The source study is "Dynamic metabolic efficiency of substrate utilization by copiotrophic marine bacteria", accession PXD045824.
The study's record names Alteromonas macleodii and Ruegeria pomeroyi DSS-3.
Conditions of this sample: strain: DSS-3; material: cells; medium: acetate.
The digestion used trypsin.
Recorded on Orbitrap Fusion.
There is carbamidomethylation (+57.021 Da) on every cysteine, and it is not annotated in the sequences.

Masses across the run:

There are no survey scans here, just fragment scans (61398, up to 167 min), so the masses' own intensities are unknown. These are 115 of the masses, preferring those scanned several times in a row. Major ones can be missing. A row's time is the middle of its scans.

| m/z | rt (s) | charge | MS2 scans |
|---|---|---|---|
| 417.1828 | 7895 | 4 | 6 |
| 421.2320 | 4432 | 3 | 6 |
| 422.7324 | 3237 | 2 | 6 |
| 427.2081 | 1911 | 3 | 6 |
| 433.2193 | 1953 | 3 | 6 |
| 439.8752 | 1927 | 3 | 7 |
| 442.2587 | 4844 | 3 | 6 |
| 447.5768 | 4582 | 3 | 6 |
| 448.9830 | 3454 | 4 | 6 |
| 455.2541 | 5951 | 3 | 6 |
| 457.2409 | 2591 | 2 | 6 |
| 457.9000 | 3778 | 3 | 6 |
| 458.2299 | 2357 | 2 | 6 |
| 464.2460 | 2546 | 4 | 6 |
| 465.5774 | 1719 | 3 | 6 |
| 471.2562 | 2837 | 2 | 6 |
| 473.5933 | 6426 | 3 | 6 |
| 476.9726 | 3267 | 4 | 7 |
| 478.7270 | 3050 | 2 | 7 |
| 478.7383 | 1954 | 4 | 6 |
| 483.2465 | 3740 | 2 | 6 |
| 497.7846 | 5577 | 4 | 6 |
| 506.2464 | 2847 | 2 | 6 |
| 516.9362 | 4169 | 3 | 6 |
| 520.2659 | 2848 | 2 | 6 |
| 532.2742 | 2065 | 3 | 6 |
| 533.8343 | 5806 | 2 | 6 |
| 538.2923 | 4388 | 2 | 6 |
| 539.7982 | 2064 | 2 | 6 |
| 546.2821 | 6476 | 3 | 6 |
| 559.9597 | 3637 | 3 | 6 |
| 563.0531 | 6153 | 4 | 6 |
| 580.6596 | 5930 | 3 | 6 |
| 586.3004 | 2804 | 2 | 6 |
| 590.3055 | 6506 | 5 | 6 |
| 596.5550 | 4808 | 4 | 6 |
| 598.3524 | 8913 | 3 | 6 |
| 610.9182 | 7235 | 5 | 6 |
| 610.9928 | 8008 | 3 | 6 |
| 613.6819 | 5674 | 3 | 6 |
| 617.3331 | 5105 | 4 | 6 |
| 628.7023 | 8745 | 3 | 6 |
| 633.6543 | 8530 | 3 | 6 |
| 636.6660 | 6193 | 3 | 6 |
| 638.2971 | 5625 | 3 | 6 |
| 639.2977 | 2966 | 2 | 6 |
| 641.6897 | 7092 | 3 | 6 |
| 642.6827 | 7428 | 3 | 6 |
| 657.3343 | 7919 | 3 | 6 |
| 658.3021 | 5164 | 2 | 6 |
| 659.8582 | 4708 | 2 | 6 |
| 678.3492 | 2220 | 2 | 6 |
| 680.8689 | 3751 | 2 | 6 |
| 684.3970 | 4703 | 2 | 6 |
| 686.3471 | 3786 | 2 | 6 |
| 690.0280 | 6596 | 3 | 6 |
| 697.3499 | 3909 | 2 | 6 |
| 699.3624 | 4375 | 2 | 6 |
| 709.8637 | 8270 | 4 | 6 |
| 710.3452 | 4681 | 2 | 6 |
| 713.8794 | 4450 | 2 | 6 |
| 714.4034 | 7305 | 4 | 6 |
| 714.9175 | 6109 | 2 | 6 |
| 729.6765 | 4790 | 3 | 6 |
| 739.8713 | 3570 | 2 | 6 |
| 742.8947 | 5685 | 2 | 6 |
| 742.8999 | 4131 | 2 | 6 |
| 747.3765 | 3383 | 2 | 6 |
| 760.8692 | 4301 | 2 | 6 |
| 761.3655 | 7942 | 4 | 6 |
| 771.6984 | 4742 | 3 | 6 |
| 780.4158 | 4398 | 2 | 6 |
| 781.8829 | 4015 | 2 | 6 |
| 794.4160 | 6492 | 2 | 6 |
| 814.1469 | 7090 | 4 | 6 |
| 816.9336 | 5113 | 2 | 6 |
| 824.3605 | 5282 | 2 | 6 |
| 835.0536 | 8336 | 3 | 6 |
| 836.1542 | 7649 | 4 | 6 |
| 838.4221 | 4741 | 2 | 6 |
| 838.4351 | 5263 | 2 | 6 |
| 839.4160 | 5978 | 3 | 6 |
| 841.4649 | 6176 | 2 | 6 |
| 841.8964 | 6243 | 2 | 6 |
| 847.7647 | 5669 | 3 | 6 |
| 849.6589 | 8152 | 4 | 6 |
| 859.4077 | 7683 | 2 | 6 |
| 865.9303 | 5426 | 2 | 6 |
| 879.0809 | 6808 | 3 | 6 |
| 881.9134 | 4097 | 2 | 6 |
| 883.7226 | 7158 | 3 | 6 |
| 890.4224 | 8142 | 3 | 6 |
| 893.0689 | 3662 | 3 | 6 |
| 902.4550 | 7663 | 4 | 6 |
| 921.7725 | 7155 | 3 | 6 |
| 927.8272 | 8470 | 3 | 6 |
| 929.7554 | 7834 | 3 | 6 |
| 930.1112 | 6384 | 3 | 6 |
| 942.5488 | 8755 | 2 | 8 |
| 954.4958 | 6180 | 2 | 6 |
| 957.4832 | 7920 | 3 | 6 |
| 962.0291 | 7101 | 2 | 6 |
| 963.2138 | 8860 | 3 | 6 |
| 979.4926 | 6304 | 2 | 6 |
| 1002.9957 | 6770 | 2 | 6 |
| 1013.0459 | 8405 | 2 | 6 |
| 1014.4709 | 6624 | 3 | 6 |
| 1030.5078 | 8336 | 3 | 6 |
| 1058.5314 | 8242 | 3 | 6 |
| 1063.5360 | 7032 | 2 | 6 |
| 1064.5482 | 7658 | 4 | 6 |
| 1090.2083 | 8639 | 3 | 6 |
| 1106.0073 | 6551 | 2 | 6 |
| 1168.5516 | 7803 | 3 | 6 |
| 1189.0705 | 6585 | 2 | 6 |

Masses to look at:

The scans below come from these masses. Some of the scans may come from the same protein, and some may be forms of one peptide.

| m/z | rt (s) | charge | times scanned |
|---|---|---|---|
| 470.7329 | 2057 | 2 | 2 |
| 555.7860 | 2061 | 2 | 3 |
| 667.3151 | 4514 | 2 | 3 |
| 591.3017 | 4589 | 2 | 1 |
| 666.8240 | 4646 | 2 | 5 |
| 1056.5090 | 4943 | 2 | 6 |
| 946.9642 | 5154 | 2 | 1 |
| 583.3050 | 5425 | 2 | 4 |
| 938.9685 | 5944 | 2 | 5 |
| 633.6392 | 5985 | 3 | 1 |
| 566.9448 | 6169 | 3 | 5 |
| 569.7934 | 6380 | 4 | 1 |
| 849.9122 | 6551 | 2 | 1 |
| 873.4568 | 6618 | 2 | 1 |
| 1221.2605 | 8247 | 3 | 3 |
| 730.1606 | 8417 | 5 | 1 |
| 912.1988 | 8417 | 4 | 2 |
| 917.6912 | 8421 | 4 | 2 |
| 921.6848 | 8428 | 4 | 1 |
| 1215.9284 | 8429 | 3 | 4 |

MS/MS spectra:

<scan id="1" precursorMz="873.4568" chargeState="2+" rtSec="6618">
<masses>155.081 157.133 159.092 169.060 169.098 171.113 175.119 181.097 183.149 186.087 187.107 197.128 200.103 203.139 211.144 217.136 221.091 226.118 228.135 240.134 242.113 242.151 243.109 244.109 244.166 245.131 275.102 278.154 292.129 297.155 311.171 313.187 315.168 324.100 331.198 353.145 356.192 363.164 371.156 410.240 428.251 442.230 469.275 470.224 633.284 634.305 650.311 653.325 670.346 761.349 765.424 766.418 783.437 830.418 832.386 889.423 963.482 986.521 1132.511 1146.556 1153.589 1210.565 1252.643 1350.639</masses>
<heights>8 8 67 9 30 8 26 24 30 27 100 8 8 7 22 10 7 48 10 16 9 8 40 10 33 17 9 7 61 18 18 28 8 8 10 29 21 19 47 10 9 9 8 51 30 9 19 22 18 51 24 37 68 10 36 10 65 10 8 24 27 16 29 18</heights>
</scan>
Peptide matches:
1. LGASVQNIPGSEVYQAL (99%)
From: Bacterial extracellular solute-binding protein, family 7 (SPO2573, Q5LQB9)
Annotation:
  171.113 b2
  203.139 y2
  242.113 internal PGS
  242.151 b3
  297.155 internal SVQ-H2O
  311.171 b4-H2O
  313.187 y3-H2O
  315.168 internal SVQ
  331.198 y3
  356.192 internal QNI
  363.164 internal YQA
  371.156 internal PGSE
  410.240 b5-H2O
  428.251 b5
  470.224 internal PGSEV
  653.325 b7-NH3
  670.346 b7
  765.424 b8-H2O
  766.418 b8-NH3
  783.437 b8
  963.482 y9
  1153.589 b12
  1252.643 b13

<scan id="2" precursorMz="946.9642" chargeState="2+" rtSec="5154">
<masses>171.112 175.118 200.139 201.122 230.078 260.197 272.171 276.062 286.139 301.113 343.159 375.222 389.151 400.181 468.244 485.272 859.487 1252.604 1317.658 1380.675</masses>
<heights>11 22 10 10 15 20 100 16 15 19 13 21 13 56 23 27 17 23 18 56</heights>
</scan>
Peptide matches:
1. VADNITAM(ox)SDGNLTVDLK (90%)
From: Bacterial extracellular solute-binding protein, family 7 (SPO2573, Q5LQB9)
Annotation:
  171.112 b2
  260.197 y2
  286.139 b3
  301.113 internal ADN
  343.159 internal DNI
  375.222 y3
  400.181 b4
  859.487 y8
  1380.675 y13

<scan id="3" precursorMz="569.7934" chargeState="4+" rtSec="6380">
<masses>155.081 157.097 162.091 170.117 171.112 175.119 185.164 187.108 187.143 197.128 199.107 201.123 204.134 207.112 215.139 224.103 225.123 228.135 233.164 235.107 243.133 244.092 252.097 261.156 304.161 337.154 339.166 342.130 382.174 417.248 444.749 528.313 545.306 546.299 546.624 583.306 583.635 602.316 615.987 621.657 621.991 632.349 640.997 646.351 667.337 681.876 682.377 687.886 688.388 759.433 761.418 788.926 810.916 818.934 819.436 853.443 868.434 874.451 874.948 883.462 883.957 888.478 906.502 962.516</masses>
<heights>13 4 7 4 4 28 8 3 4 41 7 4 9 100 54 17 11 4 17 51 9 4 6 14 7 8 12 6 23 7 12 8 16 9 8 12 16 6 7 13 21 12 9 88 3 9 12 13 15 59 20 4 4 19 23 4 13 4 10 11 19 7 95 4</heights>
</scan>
Peptide matches:
1. EINGPEDFNGLKFRMPGLGGK (99%)
From: Bacterial extracellular solute-binding protein, family 7 (SPO2573, Q5LQB9)
Annotation:
  187.108 y2-NH3
  204.134 y2
  215.139 a2
  225.123 b2-H2O
  228.135 internal GLG
  243.133 b2
  261.156 y3
  339.166 b3-H2O
  342.130 internal PED
  528.313 y6
  621.657 y17^3
  621.991 y17^3+i
  687.886 y13^2
  688.388 y13^2+i
  761.418 y14^2
  818.934 y15^2
  819.436 y15^2+i
  874.451 y16-H2O^2
  874.948 y16-NH3^2
  883.462 y16^2
  883.957 y16^2+i
  962.516 y9

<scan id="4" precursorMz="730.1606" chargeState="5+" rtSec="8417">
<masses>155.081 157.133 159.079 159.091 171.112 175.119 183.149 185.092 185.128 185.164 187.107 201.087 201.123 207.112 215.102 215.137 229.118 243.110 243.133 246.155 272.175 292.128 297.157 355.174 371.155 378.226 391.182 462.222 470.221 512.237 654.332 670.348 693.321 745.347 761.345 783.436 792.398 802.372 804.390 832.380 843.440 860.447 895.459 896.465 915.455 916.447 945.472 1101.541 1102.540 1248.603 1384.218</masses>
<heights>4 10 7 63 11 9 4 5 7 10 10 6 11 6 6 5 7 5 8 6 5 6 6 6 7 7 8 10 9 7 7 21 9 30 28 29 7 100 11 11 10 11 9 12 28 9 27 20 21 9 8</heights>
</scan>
Peptide matches:
1. LGASVQNIPGSEVYQALSSGAIDGTEWIGPWADEK selected as M+1 (90%)
From: Bacterial extracellular solute-binding protein, family 7 (SPO2573, Q5LQB9)
Annotation:
  155.081 internal PG
  157.133 internal AL-CO
  159.091 W immonium
  171.112 b2
  185.128 internal AL
  187.107 internal SV
  201.123 internal LS
  229.118 internal EV
  243.110 internal QN
  292.128 internal YQ
  355.174 internal PWA
  371.155 internal PGSE
  391.182 y3
  462.222 y4
  470.221 internal PGSEV
  670.348 b7
  745.347 y6
  783.436 b8
  802.372 y7
  915.455 y8
  916.447 y17^2
  1101.541 y9
  1102.540 y9+i

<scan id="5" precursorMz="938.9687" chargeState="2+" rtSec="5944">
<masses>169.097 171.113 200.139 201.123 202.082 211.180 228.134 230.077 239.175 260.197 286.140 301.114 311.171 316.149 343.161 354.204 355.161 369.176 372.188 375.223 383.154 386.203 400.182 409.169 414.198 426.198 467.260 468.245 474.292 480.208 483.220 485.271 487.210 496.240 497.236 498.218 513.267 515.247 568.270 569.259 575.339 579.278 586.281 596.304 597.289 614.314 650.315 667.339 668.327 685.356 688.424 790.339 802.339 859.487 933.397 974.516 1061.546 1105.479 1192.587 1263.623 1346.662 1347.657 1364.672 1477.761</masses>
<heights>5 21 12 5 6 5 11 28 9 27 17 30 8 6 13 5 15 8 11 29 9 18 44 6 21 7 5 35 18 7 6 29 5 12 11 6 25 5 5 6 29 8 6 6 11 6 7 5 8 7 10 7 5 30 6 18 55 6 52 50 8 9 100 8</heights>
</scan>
Compared with scan 2, this peptide measures about 15.99 Da lighter. Recurring here: that scan's b2, b3, b4, y2, y3 and y8. Moved by the same mass: scan 2's y13 to 1364.672.
Peptide matches:
1. VADNITAMSDGNLTVDLK (99%)
From: Bacterial extracellular solute-binding protein, family 7 (SPO2573, Q5LQB9)
Annotation:
  171.113 b2
  200.139 internal NI-CO
  201.123 internal TV
  202.082 internal DN-CO
  228.134 internal NI
  230.077 internal DN
  260.197 y2
  286.140 b3
  301.114 internal ADN
  316.149 internal TVD
  343.161 internal DNI
  372.188 a4
  375.223 y3
  383.154 b4-NH3
  386.203 internal GNLT
  400.182 b4
  414.198 internal ADNI
  474.292 y4
  485.271 a5
  496.240 b5-NH3
  513.267 b5
  575.339 y5
  596.304 b6-H2O
  597.289 b6-NH3
  614.314 b6
  667.339 b7-H2O
  668.327 b7-NH3
  685.356 b7
  688.424 y6
  859.487 y8
  974.516 y9
  1061.546 y10
  1192.587 y11
  1263.623 y12
  1346.662 y13-H2O
  1347.657 y13-H2O+i
  1364.672 y13
  1477.761 y14

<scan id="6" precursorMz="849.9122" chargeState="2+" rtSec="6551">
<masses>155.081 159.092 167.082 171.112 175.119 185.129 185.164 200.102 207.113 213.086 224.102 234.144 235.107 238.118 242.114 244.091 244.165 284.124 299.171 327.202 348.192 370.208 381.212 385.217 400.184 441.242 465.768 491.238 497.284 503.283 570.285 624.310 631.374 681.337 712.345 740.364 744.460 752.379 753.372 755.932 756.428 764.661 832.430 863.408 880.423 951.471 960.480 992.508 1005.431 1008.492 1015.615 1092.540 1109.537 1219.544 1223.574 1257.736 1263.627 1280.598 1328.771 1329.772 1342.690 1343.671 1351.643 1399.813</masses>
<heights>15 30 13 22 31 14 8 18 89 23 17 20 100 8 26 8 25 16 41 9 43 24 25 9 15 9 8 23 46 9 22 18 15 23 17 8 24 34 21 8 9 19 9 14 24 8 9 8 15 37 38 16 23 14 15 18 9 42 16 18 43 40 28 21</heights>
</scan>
Peptide matches:
1. SFLAGNTGAQAGGWFSK (99%)
From: Bacterial extracellular solute-binding protein, family 7 (SPO2573, Q5LQB9)
Annotation:
  159.092 W immonium
  185.129 internal LA
  200.102 internal AQ
  207.113 a2
  234.144 y2
  235.107 b2
  348.192 b3
  381.212 y3
  624.310 y5
  681.337 y6
  752.379 y7
  863.408 y8-NH3
  880.423 y8
  951.471 y9
  1008.492 y10
  1109.537 y11
  1223.574 y12
  1280.598 y13
  1351.643 y14
Probable second peptide in the scan: GIQAAEISAILKDQIK/2 at m/z 849.49, with b2 171.112, b3 299.171, b4 370.208, b5 441.242, y4 503.283, b6 570.285, y5 631.374, y6 744.460, y9 1015.615, y11 1257.736, y12 1328.771, y13 1399.813

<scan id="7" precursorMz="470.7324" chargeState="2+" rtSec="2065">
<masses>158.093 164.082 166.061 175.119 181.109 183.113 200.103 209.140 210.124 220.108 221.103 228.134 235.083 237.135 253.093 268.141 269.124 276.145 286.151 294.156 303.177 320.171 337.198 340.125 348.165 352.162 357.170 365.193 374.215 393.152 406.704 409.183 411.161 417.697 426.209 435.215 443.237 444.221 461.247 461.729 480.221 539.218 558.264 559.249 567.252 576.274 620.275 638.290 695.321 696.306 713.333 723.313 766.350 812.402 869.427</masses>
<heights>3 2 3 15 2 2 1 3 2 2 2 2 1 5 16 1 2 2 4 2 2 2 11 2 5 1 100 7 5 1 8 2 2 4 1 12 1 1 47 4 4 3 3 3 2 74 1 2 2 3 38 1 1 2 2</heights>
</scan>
Peptide matches:
1. AGVHDSAQR (99%)
From: Bacterial extracellular solute-binding protein, family 7 (SPO2573, Q5LQB9)
Annotation:
  158.093 y1-NH3
  175.119 y1
  200.103 internal AQ
  209.140 internal VH-CO
  210.124 b3-H2O
  228.134 b3
  237.135 internal VH
  253.093 internal HD
  286.151 y2-NH3
  294.156 internal GVH
  303.177 y2
  337.198 a4
  340.125 internal HDS
  348.165 y6-H2O^2
  352.162 internal VHD
  357.170 y6^2
  365.193 b4
  374.215 y3
  406.704 y7^2
  409.183 internal GVHD
  411.161 internal HDSA
  426.209 y8-H2O^2
  435.215 y8^2
  443.237 y4-H2O
  444.221 y4-NH3
  461.247 y4
  461.729 p-H2O^2
  480.221 b5
  558.264 y5-H2O
  559.249 y5-NH3
  567.252 b6
  576.274 y5
  620.275 b7-H2O
  638.290 b7
  695.321 y6-H2O
  696.306 y6-NH3
  713.333 y6
  766.350 b8
  812.402 y7
  869.427 y8

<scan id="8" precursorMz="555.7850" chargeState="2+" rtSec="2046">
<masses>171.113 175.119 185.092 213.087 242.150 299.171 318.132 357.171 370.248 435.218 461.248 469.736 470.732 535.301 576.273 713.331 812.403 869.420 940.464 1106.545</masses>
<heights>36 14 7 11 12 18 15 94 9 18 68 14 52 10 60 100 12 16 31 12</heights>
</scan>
Compared with scan 7, this peptide measures about 170.11 Da heavier. The peaks in common include that scan's y1, y4, y5, y6, y6^2, y7, y8 and y8^2. Moved by the same mass: that scan's b4 to 535.301 (b6 here).
Peptide matches:
1. GLAGVHDSAQR (99%)
From: Bacterial extracellular solute-binding protein, family 7 (SPO2573, Q5LQB9)
Annotation:
  171.113 b2
  175.119 y1
  242.150 b3
  299.171 b4
  357.171 y6^2
  435.218 y8^2
  461.248 y4
  470.732 y9^2
  535.301 b6
  576.273 y5
  713.331 y6
  812.403 y7
  869.420 y8
  940.464 y9

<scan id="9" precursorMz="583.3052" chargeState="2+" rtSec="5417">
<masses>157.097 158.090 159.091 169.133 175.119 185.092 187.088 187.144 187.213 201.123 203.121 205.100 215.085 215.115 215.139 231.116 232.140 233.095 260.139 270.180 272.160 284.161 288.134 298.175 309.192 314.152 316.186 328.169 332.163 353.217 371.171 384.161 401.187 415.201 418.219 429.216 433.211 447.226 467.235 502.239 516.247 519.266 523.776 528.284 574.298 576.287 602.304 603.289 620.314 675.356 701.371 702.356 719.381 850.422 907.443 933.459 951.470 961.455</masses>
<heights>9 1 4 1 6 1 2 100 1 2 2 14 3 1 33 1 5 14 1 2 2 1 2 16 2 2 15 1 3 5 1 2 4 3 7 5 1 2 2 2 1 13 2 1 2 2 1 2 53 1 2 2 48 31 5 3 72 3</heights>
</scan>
Peptide matches:
1. TLTMVTTWGR (99%)
From: Bacterial extracellular solute-binding protein, family 7 (SPO2573, Q5LQB9)
Annotation:
  158.090 y1-NH3
  159.091 W immonium
  175.119 y1
  187.144 a2
  201.123 internal VT
  203.121 internal MV-CO
  205.100 internal TM-CO
  215.085 internal TM-H2O
  215.115 y2-NH3
  215.139 b2
  231.116 internal MV
  232.140 y2
  233.095 internal TM
  260.139 internal TW-CO
  288.134 internal TW
  298.175 b3-H2O
  314.152 internal TMV-H2O
  316.186 b3
  332.163 internal TMV
  418.219 y3
  429.216 b4-H2O
  433.211 internal TMVT
  447.226 b4
  467.235 y8-H2O^2
  502.239 y4-NH3
  519.266 y4
  523.776 y9-H2O^2
  528.284 b5-H2O
  574.298 p-H2O^2
  602.304 y5-H2O
  603.289 y5-NH3
  620.314 y5
  701.371 y6-H2O
  702.356 y6-NH3
  719.381 y6
  850.422 y7
  933.459 y8-H2O
  951.470 y8

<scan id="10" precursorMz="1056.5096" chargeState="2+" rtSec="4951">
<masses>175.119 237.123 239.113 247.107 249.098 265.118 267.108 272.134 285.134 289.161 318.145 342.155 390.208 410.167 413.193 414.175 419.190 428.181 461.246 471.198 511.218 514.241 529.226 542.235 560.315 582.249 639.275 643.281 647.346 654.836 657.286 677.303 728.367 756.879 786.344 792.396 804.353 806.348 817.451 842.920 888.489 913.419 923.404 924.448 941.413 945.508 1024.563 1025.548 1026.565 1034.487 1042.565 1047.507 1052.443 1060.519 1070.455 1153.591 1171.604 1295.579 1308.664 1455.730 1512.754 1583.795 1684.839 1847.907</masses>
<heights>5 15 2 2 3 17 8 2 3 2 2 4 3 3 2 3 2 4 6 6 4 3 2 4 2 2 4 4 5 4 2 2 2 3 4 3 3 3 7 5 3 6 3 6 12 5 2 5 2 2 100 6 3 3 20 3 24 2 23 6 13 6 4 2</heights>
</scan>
Peptide matches:
1. TYYTAGFHEPGAGLSVATNR (99%)
From: Bacterial extracellular solute-binding protein, family 7 (SPO2573, Q5LQB9)
Annotation:
  175.119 y1
  237.123 a2
  239.113 internal HE-CO
  247.107 b2-H2O
  249.098 internal HE-H2O
  265.118 b2
  267.108 internal HE
  272.134 y2-NH3
  285.134 internal FH
  289.161 y2
  342.155 internal GFH
  390.208 y3
  410.167 b3-H2O
  413.193 internal AGFH
  414.175 internal FHE
  428.181 b3
  461.246 y4
  471.198 internal GFHE
  511.218 b4-H2O
  529.226 b4
  560.315 y5
  582.249 b5-H2O
  639.275 b6-H2O
  647.346 y6
  654.836 y13^2
  657.286 b6
  728.367 y14^2
  756.879 y15^2
  786.344 b7-H2O
  792.396 y16^2
  804.353 b7
  817.451 y8
  842.920 y17^2
  888.489 y9
  913.419 a8
  923.404 b8-H2O
  924.448 y18^2
  941.413 b8
  945.508 y10
  1042.565 y11
  1047.507 p-H2O^2
  1052.443 b9-H2O
  1070.455 b9
  1153.591 y12-H2O
  1171.604 y12
  1308.664 y13
  1455.730 y14
  1512.754 y15
  1583.795 y16
  1684.839 y17
  1847.907 y18

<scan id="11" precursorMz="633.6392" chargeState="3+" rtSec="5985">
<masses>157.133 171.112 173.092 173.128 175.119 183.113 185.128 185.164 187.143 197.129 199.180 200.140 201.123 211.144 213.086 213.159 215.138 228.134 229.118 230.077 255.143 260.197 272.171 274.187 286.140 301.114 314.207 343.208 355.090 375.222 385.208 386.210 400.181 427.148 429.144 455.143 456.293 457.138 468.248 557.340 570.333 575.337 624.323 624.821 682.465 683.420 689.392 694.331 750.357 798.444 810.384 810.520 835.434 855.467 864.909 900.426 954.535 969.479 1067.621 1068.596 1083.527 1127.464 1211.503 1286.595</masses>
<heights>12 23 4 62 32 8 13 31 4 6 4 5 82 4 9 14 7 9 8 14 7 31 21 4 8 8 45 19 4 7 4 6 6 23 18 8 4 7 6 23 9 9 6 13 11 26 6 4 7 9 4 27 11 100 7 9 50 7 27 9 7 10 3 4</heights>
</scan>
Peptide matches:
1. VADNITAMSDGNLTVDLK, carrying a sodium ion in place of a proton (+21.982 Da) at an undetermined site (40%)
From: Bacterial extracellular solute-binding protein, family 7 (SPO2573, Q5LQB9), if the peptide is right
Annotation:
  171.112 b2
  260.197 y2
  286.140 b3
  375.222 y3
  400.181 b4
  575.337 y5
  864.909 y16^2
  900.426 y17^2
  1083.527 y10
  1211.503 b12

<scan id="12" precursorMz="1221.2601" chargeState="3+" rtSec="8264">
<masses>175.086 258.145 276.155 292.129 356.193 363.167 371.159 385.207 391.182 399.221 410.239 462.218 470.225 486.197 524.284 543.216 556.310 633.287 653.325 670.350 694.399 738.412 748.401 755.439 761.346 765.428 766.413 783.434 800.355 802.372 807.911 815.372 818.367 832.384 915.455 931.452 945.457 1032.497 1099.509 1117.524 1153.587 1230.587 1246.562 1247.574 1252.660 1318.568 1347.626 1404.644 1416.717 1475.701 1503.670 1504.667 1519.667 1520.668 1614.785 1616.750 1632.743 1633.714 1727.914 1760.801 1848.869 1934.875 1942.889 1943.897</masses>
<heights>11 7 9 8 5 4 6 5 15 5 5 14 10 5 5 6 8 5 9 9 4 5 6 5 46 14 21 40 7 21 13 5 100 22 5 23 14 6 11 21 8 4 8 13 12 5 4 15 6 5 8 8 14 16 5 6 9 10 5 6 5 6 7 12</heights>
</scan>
Peptide matches:
1. LGASVQNIPGSEVYQALSSGAIDGTEWIGPW(ox)ADEK (45%)
2. LGASVQNIPGSEVYQALSSGAIDGTEWIGP(ox)WADEK (25%)
From: Bacterial extracellular solute-binding protein, family 7 (SPO2573, Q5LQB9), if the peptide is right
Annotation, assuming the first:
  258.145 y2-H2O
  276.155 y2
  292.129 internal YQ
  356.193 internal QNI
  363.167 internal YQA
  391.182 y3
  410.239 b5-H2O
  462.218 y4
  470.225 internal PGSEV
  486.197 internal PW(ox)AD
  556.310 b6
  633.287 internal PGSEVY
  653.325 b7-NH3
  670.350 b7
  755.439 a8
  761.346 y6
  765.428 b8-H2O
  766.413 b8-NH3
  783.434 b8
  800.355 y7-H2O
  818.367 y7
  931.452 y8
  1099.509 y9-H2O
  1117.524 y9
  1153.587 b12
  1246.562 y10
  1247.574 y10+i
  1252.660 b13
  1347.626 y11
  1404.644 y12
  1519.667 y13
  1520.668 y13+i
  1632.743 y14
  1727.914 b17
  1760.801 y16
  1934.875 y18

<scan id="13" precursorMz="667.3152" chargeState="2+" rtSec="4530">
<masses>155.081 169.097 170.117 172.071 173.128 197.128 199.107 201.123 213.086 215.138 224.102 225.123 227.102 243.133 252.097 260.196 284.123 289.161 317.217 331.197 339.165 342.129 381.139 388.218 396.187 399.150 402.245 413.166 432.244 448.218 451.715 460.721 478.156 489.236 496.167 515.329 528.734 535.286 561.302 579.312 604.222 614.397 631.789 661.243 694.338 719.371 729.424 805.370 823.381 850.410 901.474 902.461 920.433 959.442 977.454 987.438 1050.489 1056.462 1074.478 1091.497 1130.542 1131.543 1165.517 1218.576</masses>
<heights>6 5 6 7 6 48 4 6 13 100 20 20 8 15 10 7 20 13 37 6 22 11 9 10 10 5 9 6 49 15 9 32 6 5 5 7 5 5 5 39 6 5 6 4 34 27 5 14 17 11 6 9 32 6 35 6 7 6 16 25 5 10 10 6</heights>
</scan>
Peptide matches:
1. EINGPEDFN(deam)GLK (99%)
From: Bacterial extracellular solute-binding protein, family 7 (SPO2573, Q5LQB9)
Annotation:
  155.081 internal GP
  172.071 internal NG
  199.107 internal PE-CO
  215.138 a2
  225.123 b2-H2O
  227.102 internal PE
  243.133 b2
  260.196 y2
  284.123 internal GPE
  317.217 y3
  339.165 b3-H2O
  342.129 internal PED
  396.187 b4-H2O
  399.150 internal GPED
  432.244 y4
  451.715 y8-H2O^2
  460.721 y8^2
  489.236 y9^2
  579.312 y5
  604.222 internal PEDFN(deam)
  661.243 internal PEDFN(deam)G
  694.338 y6
  805.370 y7-H2O
  823.381 y7
  920.433 y8
  959.442 y9-H2O
  977.454 y9
  1074.478 y10-NH3
  1091.497 y10

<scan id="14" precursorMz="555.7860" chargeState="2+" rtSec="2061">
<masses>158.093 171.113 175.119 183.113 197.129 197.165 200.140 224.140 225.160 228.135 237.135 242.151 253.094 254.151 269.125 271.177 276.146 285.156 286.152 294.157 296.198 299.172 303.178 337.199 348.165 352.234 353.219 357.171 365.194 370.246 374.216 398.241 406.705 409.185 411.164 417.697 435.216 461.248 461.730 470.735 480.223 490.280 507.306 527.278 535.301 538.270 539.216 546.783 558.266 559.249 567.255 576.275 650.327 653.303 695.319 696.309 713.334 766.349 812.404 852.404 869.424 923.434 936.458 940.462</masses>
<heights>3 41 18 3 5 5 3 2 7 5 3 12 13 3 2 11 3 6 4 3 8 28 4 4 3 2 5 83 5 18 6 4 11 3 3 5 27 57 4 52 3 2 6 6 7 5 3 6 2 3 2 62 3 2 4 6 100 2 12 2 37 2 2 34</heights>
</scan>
Same precursor as scan 8 and at about the same time. Shared peaks include that scan's y5, y6, y6^2, y7, y8, y8^2, y9 and y9^2.
Peptide matches:
1. GLAGVHDSAQR (99%)
From: Bacterial extracellular solute-binding protein, family 7 (SPO2573, Q5LQB9)
Annotation:
  158.093 y1-NH3
  171.113 b2
  175.119 y1
  224.140 b3-H2O
  228.135 internal AGV
  237.135 internal VH
  242.151 b3
  253.094 internal HD
  271.177 a4
  286.152 y2-NH3
  294.157 internal GVH
  299.172 b4
  303.178 y2
  348.165 y6-H2O^2
  357.171 y6^2
  365.194 internal AGVH
  370.246 a5
  374.216 y3
  398.241 b5
  406.705 y7^2
  409.185 internal GVHD
  411.164 internal HDSA
  435.216 y8^2
  461.248 y4
  461.730 y9-H2O^2
  470.735 y9^2
  507.306 a6
  527.278 y10^2
  535.301 b6
  546.783 p-H2O^2
  558.266 y5-H2O
  559.249 y5-NH3
  576.275 y5
  650.327 b7
  695.319 y6-H2O
  696.309 y6-NH3
  713.334 y6
  812.404 y7
  852.404 y8-NH3
  869.424 y8
  923.434 y9-NH3
  936.458 b10
  940.462 y9

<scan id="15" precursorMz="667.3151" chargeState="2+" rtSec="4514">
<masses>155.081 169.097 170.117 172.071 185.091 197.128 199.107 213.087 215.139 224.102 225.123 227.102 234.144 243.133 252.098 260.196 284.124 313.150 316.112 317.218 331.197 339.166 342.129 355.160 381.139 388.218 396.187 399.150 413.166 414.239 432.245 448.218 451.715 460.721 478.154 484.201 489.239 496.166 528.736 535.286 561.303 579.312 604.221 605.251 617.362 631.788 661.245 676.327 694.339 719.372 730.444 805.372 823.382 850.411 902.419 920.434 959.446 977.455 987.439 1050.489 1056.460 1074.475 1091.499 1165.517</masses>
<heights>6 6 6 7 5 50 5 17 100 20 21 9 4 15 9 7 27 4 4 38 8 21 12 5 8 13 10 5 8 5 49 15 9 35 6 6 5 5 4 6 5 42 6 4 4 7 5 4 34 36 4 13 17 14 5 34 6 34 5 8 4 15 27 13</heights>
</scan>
The same precursor as scan 13 and at about the same time. Recurring here: that scan's y4, y5, y6, y7, y8, y8^2, y9 and y10.
Peptide matches:
1. EINGPEDFN(deam)GLK (99%)
From: Bacterial extracellular solute-binding protein, family 7 (SPO2573, Q5LQB9)
Annotation:
  155.081 internal GP
  172.071 internal NG
  199.107 internal PE-CO
  215.139 a2
  225.123 b2-H2O
  227.102 internal PE
  243.133 b2
  260.196 y2
  284.124 internal GPE
  317.218 y3
  339.166 b3-H2O
  342.129 internal PED
  396.187 b4-H2O
  399.150 internal GPED
  432.245 y4
  451.715 y8-H2O^2
  460.721 y8^2
  579.312 y5
  604.221 internal PEDFN(deam)
  661.245 internal PEDFN(deam)G
  676.327 y6-H2O
  694.339 y6
  805.372 y7-H2O
  823.382 y7
  902.419 y8-H2O
  920.434 y8
  959.446 y9-H2O
  977.455 y9
  1074.475 y10-NH3
  1091.499 y10

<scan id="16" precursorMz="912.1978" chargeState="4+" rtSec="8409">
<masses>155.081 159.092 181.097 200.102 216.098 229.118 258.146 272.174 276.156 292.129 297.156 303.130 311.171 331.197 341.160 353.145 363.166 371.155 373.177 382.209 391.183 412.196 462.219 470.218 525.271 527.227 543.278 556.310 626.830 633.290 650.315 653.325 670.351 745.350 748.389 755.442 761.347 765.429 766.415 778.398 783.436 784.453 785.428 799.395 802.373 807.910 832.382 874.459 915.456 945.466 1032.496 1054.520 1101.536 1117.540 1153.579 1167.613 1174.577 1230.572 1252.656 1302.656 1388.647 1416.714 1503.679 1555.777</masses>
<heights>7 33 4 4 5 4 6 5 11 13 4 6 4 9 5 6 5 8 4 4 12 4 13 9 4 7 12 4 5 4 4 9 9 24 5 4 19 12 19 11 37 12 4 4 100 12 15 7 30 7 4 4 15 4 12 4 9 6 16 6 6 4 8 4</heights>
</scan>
Against scan 1, the neutral mass is about 1899.86 Da heavier. The peaks in common include scan 1's b7, b8, b12 and b13.
Peptide matches:
1. LGASVQNIPGSEVYQALSSGAIDGTEWIGPWADEK (90%)
From: Bacterial extracellular solute-binding protein, family 7 (SPO2573, Q5LQB9)
Annotation:
  155.081 internal PG
  159.092 W immonium
  200.102 internal QA
  216.098 internal GAS
  229.118 internal EV
  258.146 y2-H2O
  276.156 y2
  292.129 internal YQ
  303.130 internal SSGA
  311.171 b4-H2O
  341.160 internal GPW
  363.166 internal YQA
  371.155 internal PGSE
  373.177 y6^2
  382.209 internal NIPG
  391.183 y3
  412.196 internal GPWA
  462.219 y4
  556.310 b6
  633.290 internal PGSEVY
  653.325 b7-NH3
  670.351 b7
  745.350 y6
  755.442 a8
  765.429 b8-H2O
  766.415 b8-NH3
  783.436 b8
  802.373 y7
  915.456 y8
  1101.536 y9
  1153.579 b12
  1230.572 y10
  1252.656 b13
  1388.647 y12
  1503.679 y13

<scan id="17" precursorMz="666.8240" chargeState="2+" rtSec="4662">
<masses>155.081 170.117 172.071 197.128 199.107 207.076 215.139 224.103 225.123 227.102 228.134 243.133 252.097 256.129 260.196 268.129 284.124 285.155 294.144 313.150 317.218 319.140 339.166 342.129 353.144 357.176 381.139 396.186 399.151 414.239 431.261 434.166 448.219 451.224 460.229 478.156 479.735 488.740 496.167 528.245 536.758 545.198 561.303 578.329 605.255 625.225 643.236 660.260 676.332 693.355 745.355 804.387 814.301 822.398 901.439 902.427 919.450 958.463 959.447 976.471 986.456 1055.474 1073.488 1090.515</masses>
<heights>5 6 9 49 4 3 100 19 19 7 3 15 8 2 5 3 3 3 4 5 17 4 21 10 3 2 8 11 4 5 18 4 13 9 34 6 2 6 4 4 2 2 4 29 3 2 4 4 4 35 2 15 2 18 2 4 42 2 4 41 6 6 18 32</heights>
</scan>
Against scan 15, this peptide measures about 0.98 Da lighter. Shared peaks include scan 15's b2, y2 and y3. Moved by the same mass: that scan's y4 to 431.261, y5 to 578.329, y6 to 693.355, y7 to 822.398, y8 to 919.450.
Peptide matches:
1. EINGPEDFNGLK (99%)
From: Bacterial extracellular solute-binding protein, family 7 (SPO2573, Q5LQB9)
Annotation:
  155.081 internal GP
  172.071 internal NG
  199.107 internal PE-CO
  215.139 a2
  225.123 b2-H2O
  227.102 internal PE
  228.134 internal IN
  243.133 b2
  260.196 y2
  284.124 internal GPE
  285.155 internal ING
  317.218 y3
  319.140 internal FNG
  339.166 b3-H2O
  342.129 internal PED
  357.176 b3
  396.186 b4-H2O
  399.151 internal GPED
  414.239 y4-NH3
  431.261 y4
  434.166 internal DFNG
  451.224 y8-H2O^2
  460.229 y8^2
  479.735 y9-H2O^2
  488.740 y9^2
  536.758 y10-H2O^2
  561.303 y5-NH3
  578.329 y5
  660.260 internal PEDFNG
  676.332 y6-NH3
  693.355 y6
  804.387 y7-H2O
  822.398 y7
  901.439 y8-H2O
  902.427 y8-NH3
  919.450 y8
  958.463 y9-H2O
  959.447 y9-NH3
  976.471 y9
  1073.488 y10-NH3
  1090.515 y10

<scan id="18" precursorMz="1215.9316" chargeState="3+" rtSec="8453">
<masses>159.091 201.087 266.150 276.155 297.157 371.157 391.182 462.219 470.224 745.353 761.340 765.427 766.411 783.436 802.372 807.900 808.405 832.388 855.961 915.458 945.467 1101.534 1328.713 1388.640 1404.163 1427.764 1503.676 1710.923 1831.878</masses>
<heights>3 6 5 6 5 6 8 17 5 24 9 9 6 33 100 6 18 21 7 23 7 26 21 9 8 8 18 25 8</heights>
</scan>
The same neutral mass as scan 16, in a different charge state. Recurring here: scan 16's y3, y4, y6, y7, y8, y9, y12 and y13.
Peptide matches:
1. LGASVQNIPGSEVYQALSSGAIDGTEWIGPWADEK (90%)
From: Bacterial extracellular solute-binding protein, family 7 (SPO2573, Q5LQB9)
Annotation:
  159.091 W immonium
  276.155 y2
  371.157 internal PGSE
  391.182 y3
  462.219 y4
  470.224 internal PGSEV
  745.353 y6
  765.427 b8-H2O
  766.411 b8-NH3
  783.436 b8
  802.372 y7
  915.458 y8
  1101.534 y9
  1388.640 y12
  1503.676 y13

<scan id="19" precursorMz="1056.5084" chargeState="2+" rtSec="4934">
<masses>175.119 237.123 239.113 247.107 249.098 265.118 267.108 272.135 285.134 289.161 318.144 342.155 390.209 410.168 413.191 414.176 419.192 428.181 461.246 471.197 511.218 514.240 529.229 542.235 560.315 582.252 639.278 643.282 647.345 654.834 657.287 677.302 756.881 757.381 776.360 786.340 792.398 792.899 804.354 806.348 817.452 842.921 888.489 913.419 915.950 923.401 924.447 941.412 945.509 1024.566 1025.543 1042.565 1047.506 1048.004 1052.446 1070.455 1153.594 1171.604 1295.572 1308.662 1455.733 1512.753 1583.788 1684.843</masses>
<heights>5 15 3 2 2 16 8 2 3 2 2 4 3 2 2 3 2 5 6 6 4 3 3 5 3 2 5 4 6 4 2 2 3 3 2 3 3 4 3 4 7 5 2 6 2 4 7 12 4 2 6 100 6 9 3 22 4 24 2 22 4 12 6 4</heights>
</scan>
The same precursor as scan 10 and at about the same time. Shared peaks include that scan's y14, y15, y15^2, y16, y16^2, y17, y17^2 and y18^2.
Peptide matches:
1. TYYTAGFHEPGAGLSVATNR (99%)
From: Bacterial extracellular solute-binding protein, family 7 (SPO2573, Q5LQB9)
Annotation:
  175.119 y1
  237.123 a2
  239.113 internal HE-CO
  247.107 b2-H2O
  249.098 internal HE-H2O
  265.118 b2
  267.108 internal HE
  272.135 y2-NH3
  285.134 internal FH
  289.161 y2
  342.155 internal GFH
  390.209 y3
  410.168 b3-H2O
  413.191 internal AGFH
  414.176 internal FHE
  428.181 b3
  461.246 y4
  471.197 internal GFHE
  511.218 b4-H2O
  529.229 b4
  560.315 y5
  582.252 b5-H2O
  639.278 b6-H2O
  647.345 y6
  654.834 y13^2
  657.287 b6
  756.881 y15^2
  757.381 y15^2+i
  776.360 a7
  786.340 b7-H2O
  792.398 y16^2
  792.899 y16^2+i
  804.354 b7
  817.452 y8
  842.921 y17^2
  888.489 y9
  913.419 a8
  923.401 b8-H2O
  924.447 y18^2
  941.412 b8
  945.509 y10
  1025.543 y11-NH3
  1042.565 y11
  1047.506 p-H2O^2
  1048.004 p-NH3^2
  1052.446 b9-H2O
  1070.455 b9
  1153.594 y12-H2O
  1171.604 y12
  1295.572 b12
  1308.662 y13
  1455.733 y14
  1512.753 y15
  1583.788 y16
  1684.843 y17

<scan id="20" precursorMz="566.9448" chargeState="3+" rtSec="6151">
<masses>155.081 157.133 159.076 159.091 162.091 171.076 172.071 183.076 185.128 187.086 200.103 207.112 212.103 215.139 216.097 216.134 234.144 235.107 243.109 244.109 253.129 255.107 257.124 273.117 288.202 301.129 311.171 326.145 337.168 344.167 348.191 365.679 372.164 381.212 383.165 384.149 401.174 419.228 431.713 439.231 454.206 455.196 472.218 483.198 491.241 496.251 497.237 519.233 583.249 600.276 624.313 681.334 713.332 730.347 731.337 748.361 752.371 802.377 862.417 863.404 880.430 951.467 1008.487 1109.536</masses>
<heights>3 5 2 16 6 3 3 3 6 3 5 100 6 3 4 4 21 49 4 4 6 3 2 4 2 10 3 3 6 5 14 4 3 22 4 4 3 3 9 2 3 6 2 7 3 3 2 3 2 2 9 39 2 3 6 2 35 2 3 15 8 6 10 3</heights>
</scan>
Same neutral mass as scan 6, in a different charge state, but 7 min earlier. Recurring here: that scan's y3, y5, y6, y7, y8, y9, y10 and y11.
Peptide matches:
1. SFLAGNTGAQAGGWFSK (99%)
From: Bacterial extracellular solute-binding protein, family 7 (SPO2573, Q5LQB9)
Annotation:
  157.133 internal LA-CO
  159.076 internal TG
  159.091 W immonium
  172.071 internal GN
  185.128 internal LA
  200.103 internal AQ
  207.112 a2
  216.097 internal NT
  216.134 y2-H2O
  234.144 y2
  235.107 b2
  243.109 internal AGN
  244.109 internal GW
  255.107 internal GNT-H2O
  257.124 internal GAQ
  273.117 internal GNT
  301.129 internal GGW
  348.191 b3
  372.164 internal AGGW
  381.212 y3
  419.228 b4
  431.713 y8-H2O^2
  624.313 y5
  681.334 y6
  730.347 b8-H2O
  731.337 b8-NH3
  748.361 b8
  752.371 y7
  802.377 b9-NH3
  862.417 y8-H2O
  863.404 y8-NH3
  880.430 y8
  951.467 y9
  1008.487 y10
  1109.536 y11

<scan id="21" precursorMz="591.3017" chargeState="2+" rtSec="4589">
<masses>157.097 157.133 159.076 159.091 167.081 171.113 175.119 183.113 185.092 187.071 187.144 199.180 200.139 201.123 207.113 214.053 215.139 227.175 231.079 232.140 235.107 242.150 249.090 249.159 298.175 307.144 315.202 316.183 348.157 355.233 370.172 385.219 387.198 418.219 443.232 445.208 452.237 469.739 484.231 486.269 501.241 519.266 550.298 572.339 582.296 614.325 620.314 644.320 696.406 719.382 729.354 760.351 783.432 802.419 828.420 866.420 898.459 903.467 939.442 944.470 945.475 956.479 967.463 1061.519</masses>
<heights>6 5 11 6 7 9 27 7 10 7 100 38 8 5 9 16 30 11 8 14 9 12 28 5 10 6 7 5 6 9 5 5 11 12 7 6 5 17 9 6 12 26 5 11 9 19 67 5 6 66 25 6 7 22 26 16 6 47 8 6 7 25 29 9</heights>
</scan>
Relative to scan 9, this peptide measures about 15.99 Da heavier. The peaks in common include scan 9's b2, b3, y1, y2, y3, y4, y5 and y6. Moved by the same mass: scan 9's y7 to 866.420, y8 to 967.463.
Peptide matches:
1. TLTM(ox)VTTWGR (99%)
From: Bacterial extracellular solute-binding protein, family 7 (SPO2573, Q5LQB9)
Annotation:
  159.091 W immonium
  175.119 y1
  183.113 internal VT-H2O
  187.144 a2
  201.123 internal VT
  215.139 b2
  231.079 internal TM(ox)-H2O
  232.140 y2
  249.090 internal TM(ox)
  298.175 b3-H2O
  316.183 b3
  348.157 internal TM(ox)V
  418.219 y3
  445.208 b4-H2O
  452.237 y8-CH4SO^2
  484.231 y8^2
  519.266 y4
  582.296 p-H2O^2
  620.314 y5
  719.382 y6
  802.419 y7-CH4SO
  866.420 y7
  903.467 y8-CH4SO
  967.463 y8
Probable second peptide in the scan: GEQTAIIYDSPITHTK/3 at m/z 591.97, with b2 187.071, y3 385.219, y4 486.269, y6 696.406, y7 783.432, y8 898.459, y9 1061.519

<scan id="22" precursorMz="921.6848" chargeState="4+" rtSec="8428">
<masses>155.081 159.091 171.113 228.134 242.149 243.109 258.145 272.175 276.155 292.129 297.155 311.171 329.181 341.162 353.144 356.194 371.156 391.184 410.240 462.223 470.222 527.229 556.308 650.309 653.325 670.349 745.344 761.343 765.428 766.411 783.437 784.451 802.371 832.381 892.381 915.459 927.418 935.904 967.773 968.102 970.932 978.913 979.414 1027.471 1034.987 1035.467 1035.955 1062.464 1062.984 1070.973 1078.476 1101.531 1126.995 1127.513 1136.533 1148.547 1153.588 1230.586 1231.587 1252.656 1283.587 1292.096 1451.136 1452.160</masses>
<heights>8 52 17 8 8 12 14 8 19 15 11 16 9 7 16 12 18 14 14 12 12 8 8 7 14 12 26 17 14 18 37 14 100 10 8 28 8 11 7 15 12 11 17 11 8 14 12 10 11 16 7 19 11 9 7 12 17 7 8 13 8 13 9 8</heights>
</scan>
Against scan 18, this peptide measures about 37.94 Da heavier. The peaks in common include that scan's b8, y2, y3, y4, y6, y7, y8 and y9.
Peptide matches:
1. LGASVQNIPGSEVYQALSSGAIDGTEWIGPWADEK, carrying a calcium ion in place of two protons (+37.947 Da) at an undetermined site (90%)
From: Bacterial extracellular solute-binding protein, family 7 (SPO2573, Q5LQB9)
Annotation:
  155.081 internal PG
  159.091 W immonium
  171.113 b2
  228.134 internal VQ
  242.149 b3
  243.109 internal QN
  258.145 y2-H2O
  276.155 y2
  292.129 internal YQ
  311.171 b4-H2O
  329.181 b4
  341.162 internal GPW
  356.194 internal QNI
  371.156 internal PGSE
  391.184 y3
  410.240 b5-H2O
  462.223 y4
  470.222 internal PGSEV
  556.308 b6
  653.325 b7-NH3
  670.349 b7
  745.344 y6
  765.428 b8-H2O
  766.411 b8-NH3
  783.437 b8
  802.371 y7
  915.459 y8
  978.913 y18^2
  979.414 y18^2+i
  1035.467 y19^2
  1062.464 y20-NH3^2
  1070.973 y20^2
  1101.531 y9
  1153.588 b12
  1230.586 y10
  1231.587 y10+i
  1252.656 b13
  1451.136 y27^2

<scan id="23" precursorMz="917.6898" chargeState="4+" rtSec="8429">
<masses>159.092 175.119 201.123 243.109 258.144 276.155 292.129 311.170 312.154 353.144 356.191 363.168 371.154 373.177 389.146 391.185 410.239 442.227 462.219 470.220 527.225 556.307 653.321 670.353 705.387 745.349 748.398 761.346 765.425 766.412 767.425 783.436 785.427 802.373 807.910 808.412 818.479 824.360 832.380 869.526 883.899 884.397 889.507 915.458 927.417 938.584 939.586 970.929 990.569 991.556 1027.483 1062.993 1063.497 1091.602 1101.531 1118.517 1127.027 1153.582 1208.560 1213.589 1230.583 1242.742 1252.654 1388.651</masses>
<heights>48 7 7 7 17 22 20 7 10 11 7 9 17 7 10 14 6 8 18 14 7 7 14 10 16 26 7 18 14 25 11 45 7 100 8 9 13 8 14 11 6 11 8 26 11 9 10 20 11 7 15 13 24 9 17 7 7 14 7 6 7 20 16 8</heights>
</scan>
Compared with scan 18, the neutral mass is about 21.96 Da heavier. Shared peaks include scan 18's y2, y3, y4, y6, y7, y8, y9 and y12.
Peptide matches:
1. LGASVQNIPGSEVYQALSSGAIDGTEWIGPWADEK with a sodium ion in place of a proton (+21.982 Da); the site is not settled (90%)
From: Bacterial extracellular solute-binding protein, family 7 (SPO2573, Q5LQB9)
Annotation:
  159.092 W immonium
  201.123 internal LS
  243.109 internal QN
  258.144 y2-H2O
  276.155 y2
  292.129 internal YQ
  311.170 b4-H2O
  356.191 internal QNI
  363.168 internal YQA
  371.154 internal PGSE
  373.177 y6^2
  391.185 y3
  410.239 b5-H2O
  462.219 y4
  556.307 b6
  653.321 b7-NH3
  670.353 b7
  745.349 y6
  765.425 b8-H2O
  766.412 b8-NH3
  783.436 b8
  802.373 y7
  883.899 y16^2
  884.397 y16^2+i
  915.458 y8
  927.417 y17^2
  970.929 y18^2
  1027.483 y19^2
  1062.993 y20^2
  1063.497 y20^2+i
  1101.531 y9
  1118.517 y21-NH3^2
  1127.027 y21^2
  1153.582 b12
  1208.560 y22^2
  1230.583 y10
  1252.654 b13
  1388.651 y12

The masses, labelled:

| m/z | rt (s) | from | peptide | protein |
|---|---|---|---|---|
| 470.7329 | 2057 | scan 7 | AGVHDSAQR | Bacterial extracellular solute-binding protein, family 7 (Q5LQB9) |
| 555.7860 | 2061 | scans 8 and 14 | GLAGVHDSAQR | Bacterial extracellular solute-binding protein, family 7 (Q5LQB9) |
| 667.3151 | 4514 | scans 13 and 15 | EINGPEDFN(deam)GLK | Bacterial extracellular solute-binding protein, family 7 (Q5LQB9) |
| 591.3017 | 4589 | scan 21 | TLTM(ox)VTTWGR | Bacterial extracellular solute-binding protein, family 7 (Q5LQB9) |
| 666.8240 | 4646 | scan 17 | EINGPEDFNGLK | Bacterial extracellular solute-binding protein, family 7 (Q5LQB9) |
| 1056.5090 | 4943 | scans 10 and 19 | TYYTAGFHEPGAGLSVATNR | Bacterial extracellular solute-binding protein, family 7 (Q5LQB9) |
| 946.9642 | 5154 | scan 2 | VADNITAM(ox)SDGNLTVDLK | Bacterial extracellular solute-binding protein, family 7 (Q5LQB9) |
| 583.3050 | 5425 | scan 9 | TLTMVTTWGR | Bacterial extracellular solute-binding protein, family 7 (Q5LQB9) |
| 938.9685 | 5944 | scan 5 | VADNITAMSDGNLTVDLK | Bacterial extracellular solute-binding protein, family 7 (Q5LQB9) |
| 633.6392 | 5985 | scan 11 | VADNITAMSDGNLTVDLK, carrying a sodium ion in place of a proton (+21.982 Da) at an undetermined site (only a guess) | Bacterial extracellular solute-binding protein, family 7 (Q5LQB9), if the peptide is right |
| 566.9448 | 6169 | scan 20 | SFLAGNTGAQAGGWFSK | Bacterial extracellular solute-binding protein, family 7 (Q5LQB9) |
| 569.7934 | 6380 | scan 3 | EINGPEDFNGLKFRMPGLGGK | Bacterial extracellular solute-binding protein, family 7 (Q5LQB9) |
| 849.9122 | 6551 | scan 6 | SFLAGNTGAQAGGWFSK | Bacterial extracellular solute-binding protein, family 7 (Q5LQB9) |
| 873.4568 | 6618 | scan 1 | LGASVQNIPGSEVYQAL | Bacterial extracellular solute-binding protein, family 7 (Q5LQB9) |
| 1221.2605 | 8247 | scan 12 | LGASVQNIPGSEVYQALSSGAIDGTEWIGPW(ox)ADEK (only a guess) | Bacterial extracellular solute-binding protein, family 7 (Q5LQB9), if the peptide is right |
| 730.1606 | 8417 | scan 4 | LGASVQNIPGSEVYQALSSGAIDGTEWIGPWADEK selected as M+1 | Bacterial extracellular solute-binding protein, family 7 (Q5LQB9) |
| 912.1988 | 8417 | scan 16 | LGASVQNIPGSEVYQALSSGAIDGTEWIGPWADEK | Bacterial extracellular solute-binding protein, family 7 (Q5LQB9) |
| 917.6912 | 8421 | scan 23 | LGASVQNIPGSEVYQALSSGAIDGTEWIGPWADEK, carrying a sodium ion in place of a proton (+21.982 Da) at an undetermined site | Bacterial extracellular solute-binding protein, family 7 (Q5LQB9) |
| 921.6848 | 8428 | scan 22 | LGASVQNIPGSEVYQALSSGAIDGTEWIGPWADEK with a calcium ion in place of two protons (+37.947 Da); the site is not settled | Bacterial extracellular solute-binding protein, family 7 (Q5LQB9) |
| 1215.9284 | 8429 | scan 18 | LGASVQNIPGSEVYQALSSGAIDGTEWIGPWADEK | Bacterial extracellular solute-binding protein, family 7 (Q5LQB9) |

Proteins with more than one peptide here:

- Scans 1, 2, 3, 4, 5, 6, 7, 8, 9, 10, 13, 14, 15, 16, 17, 18, 19, 20, 21, 22 and 23: 10 peptides of Bacterial extracellular solute-binding protein, family 7 (SPO2573, Q5LQB9). These scans cover residues 34-72, 148-185, 190-224 and 233-252 of its 361 residues. Scans 11 and 12 may belong here too.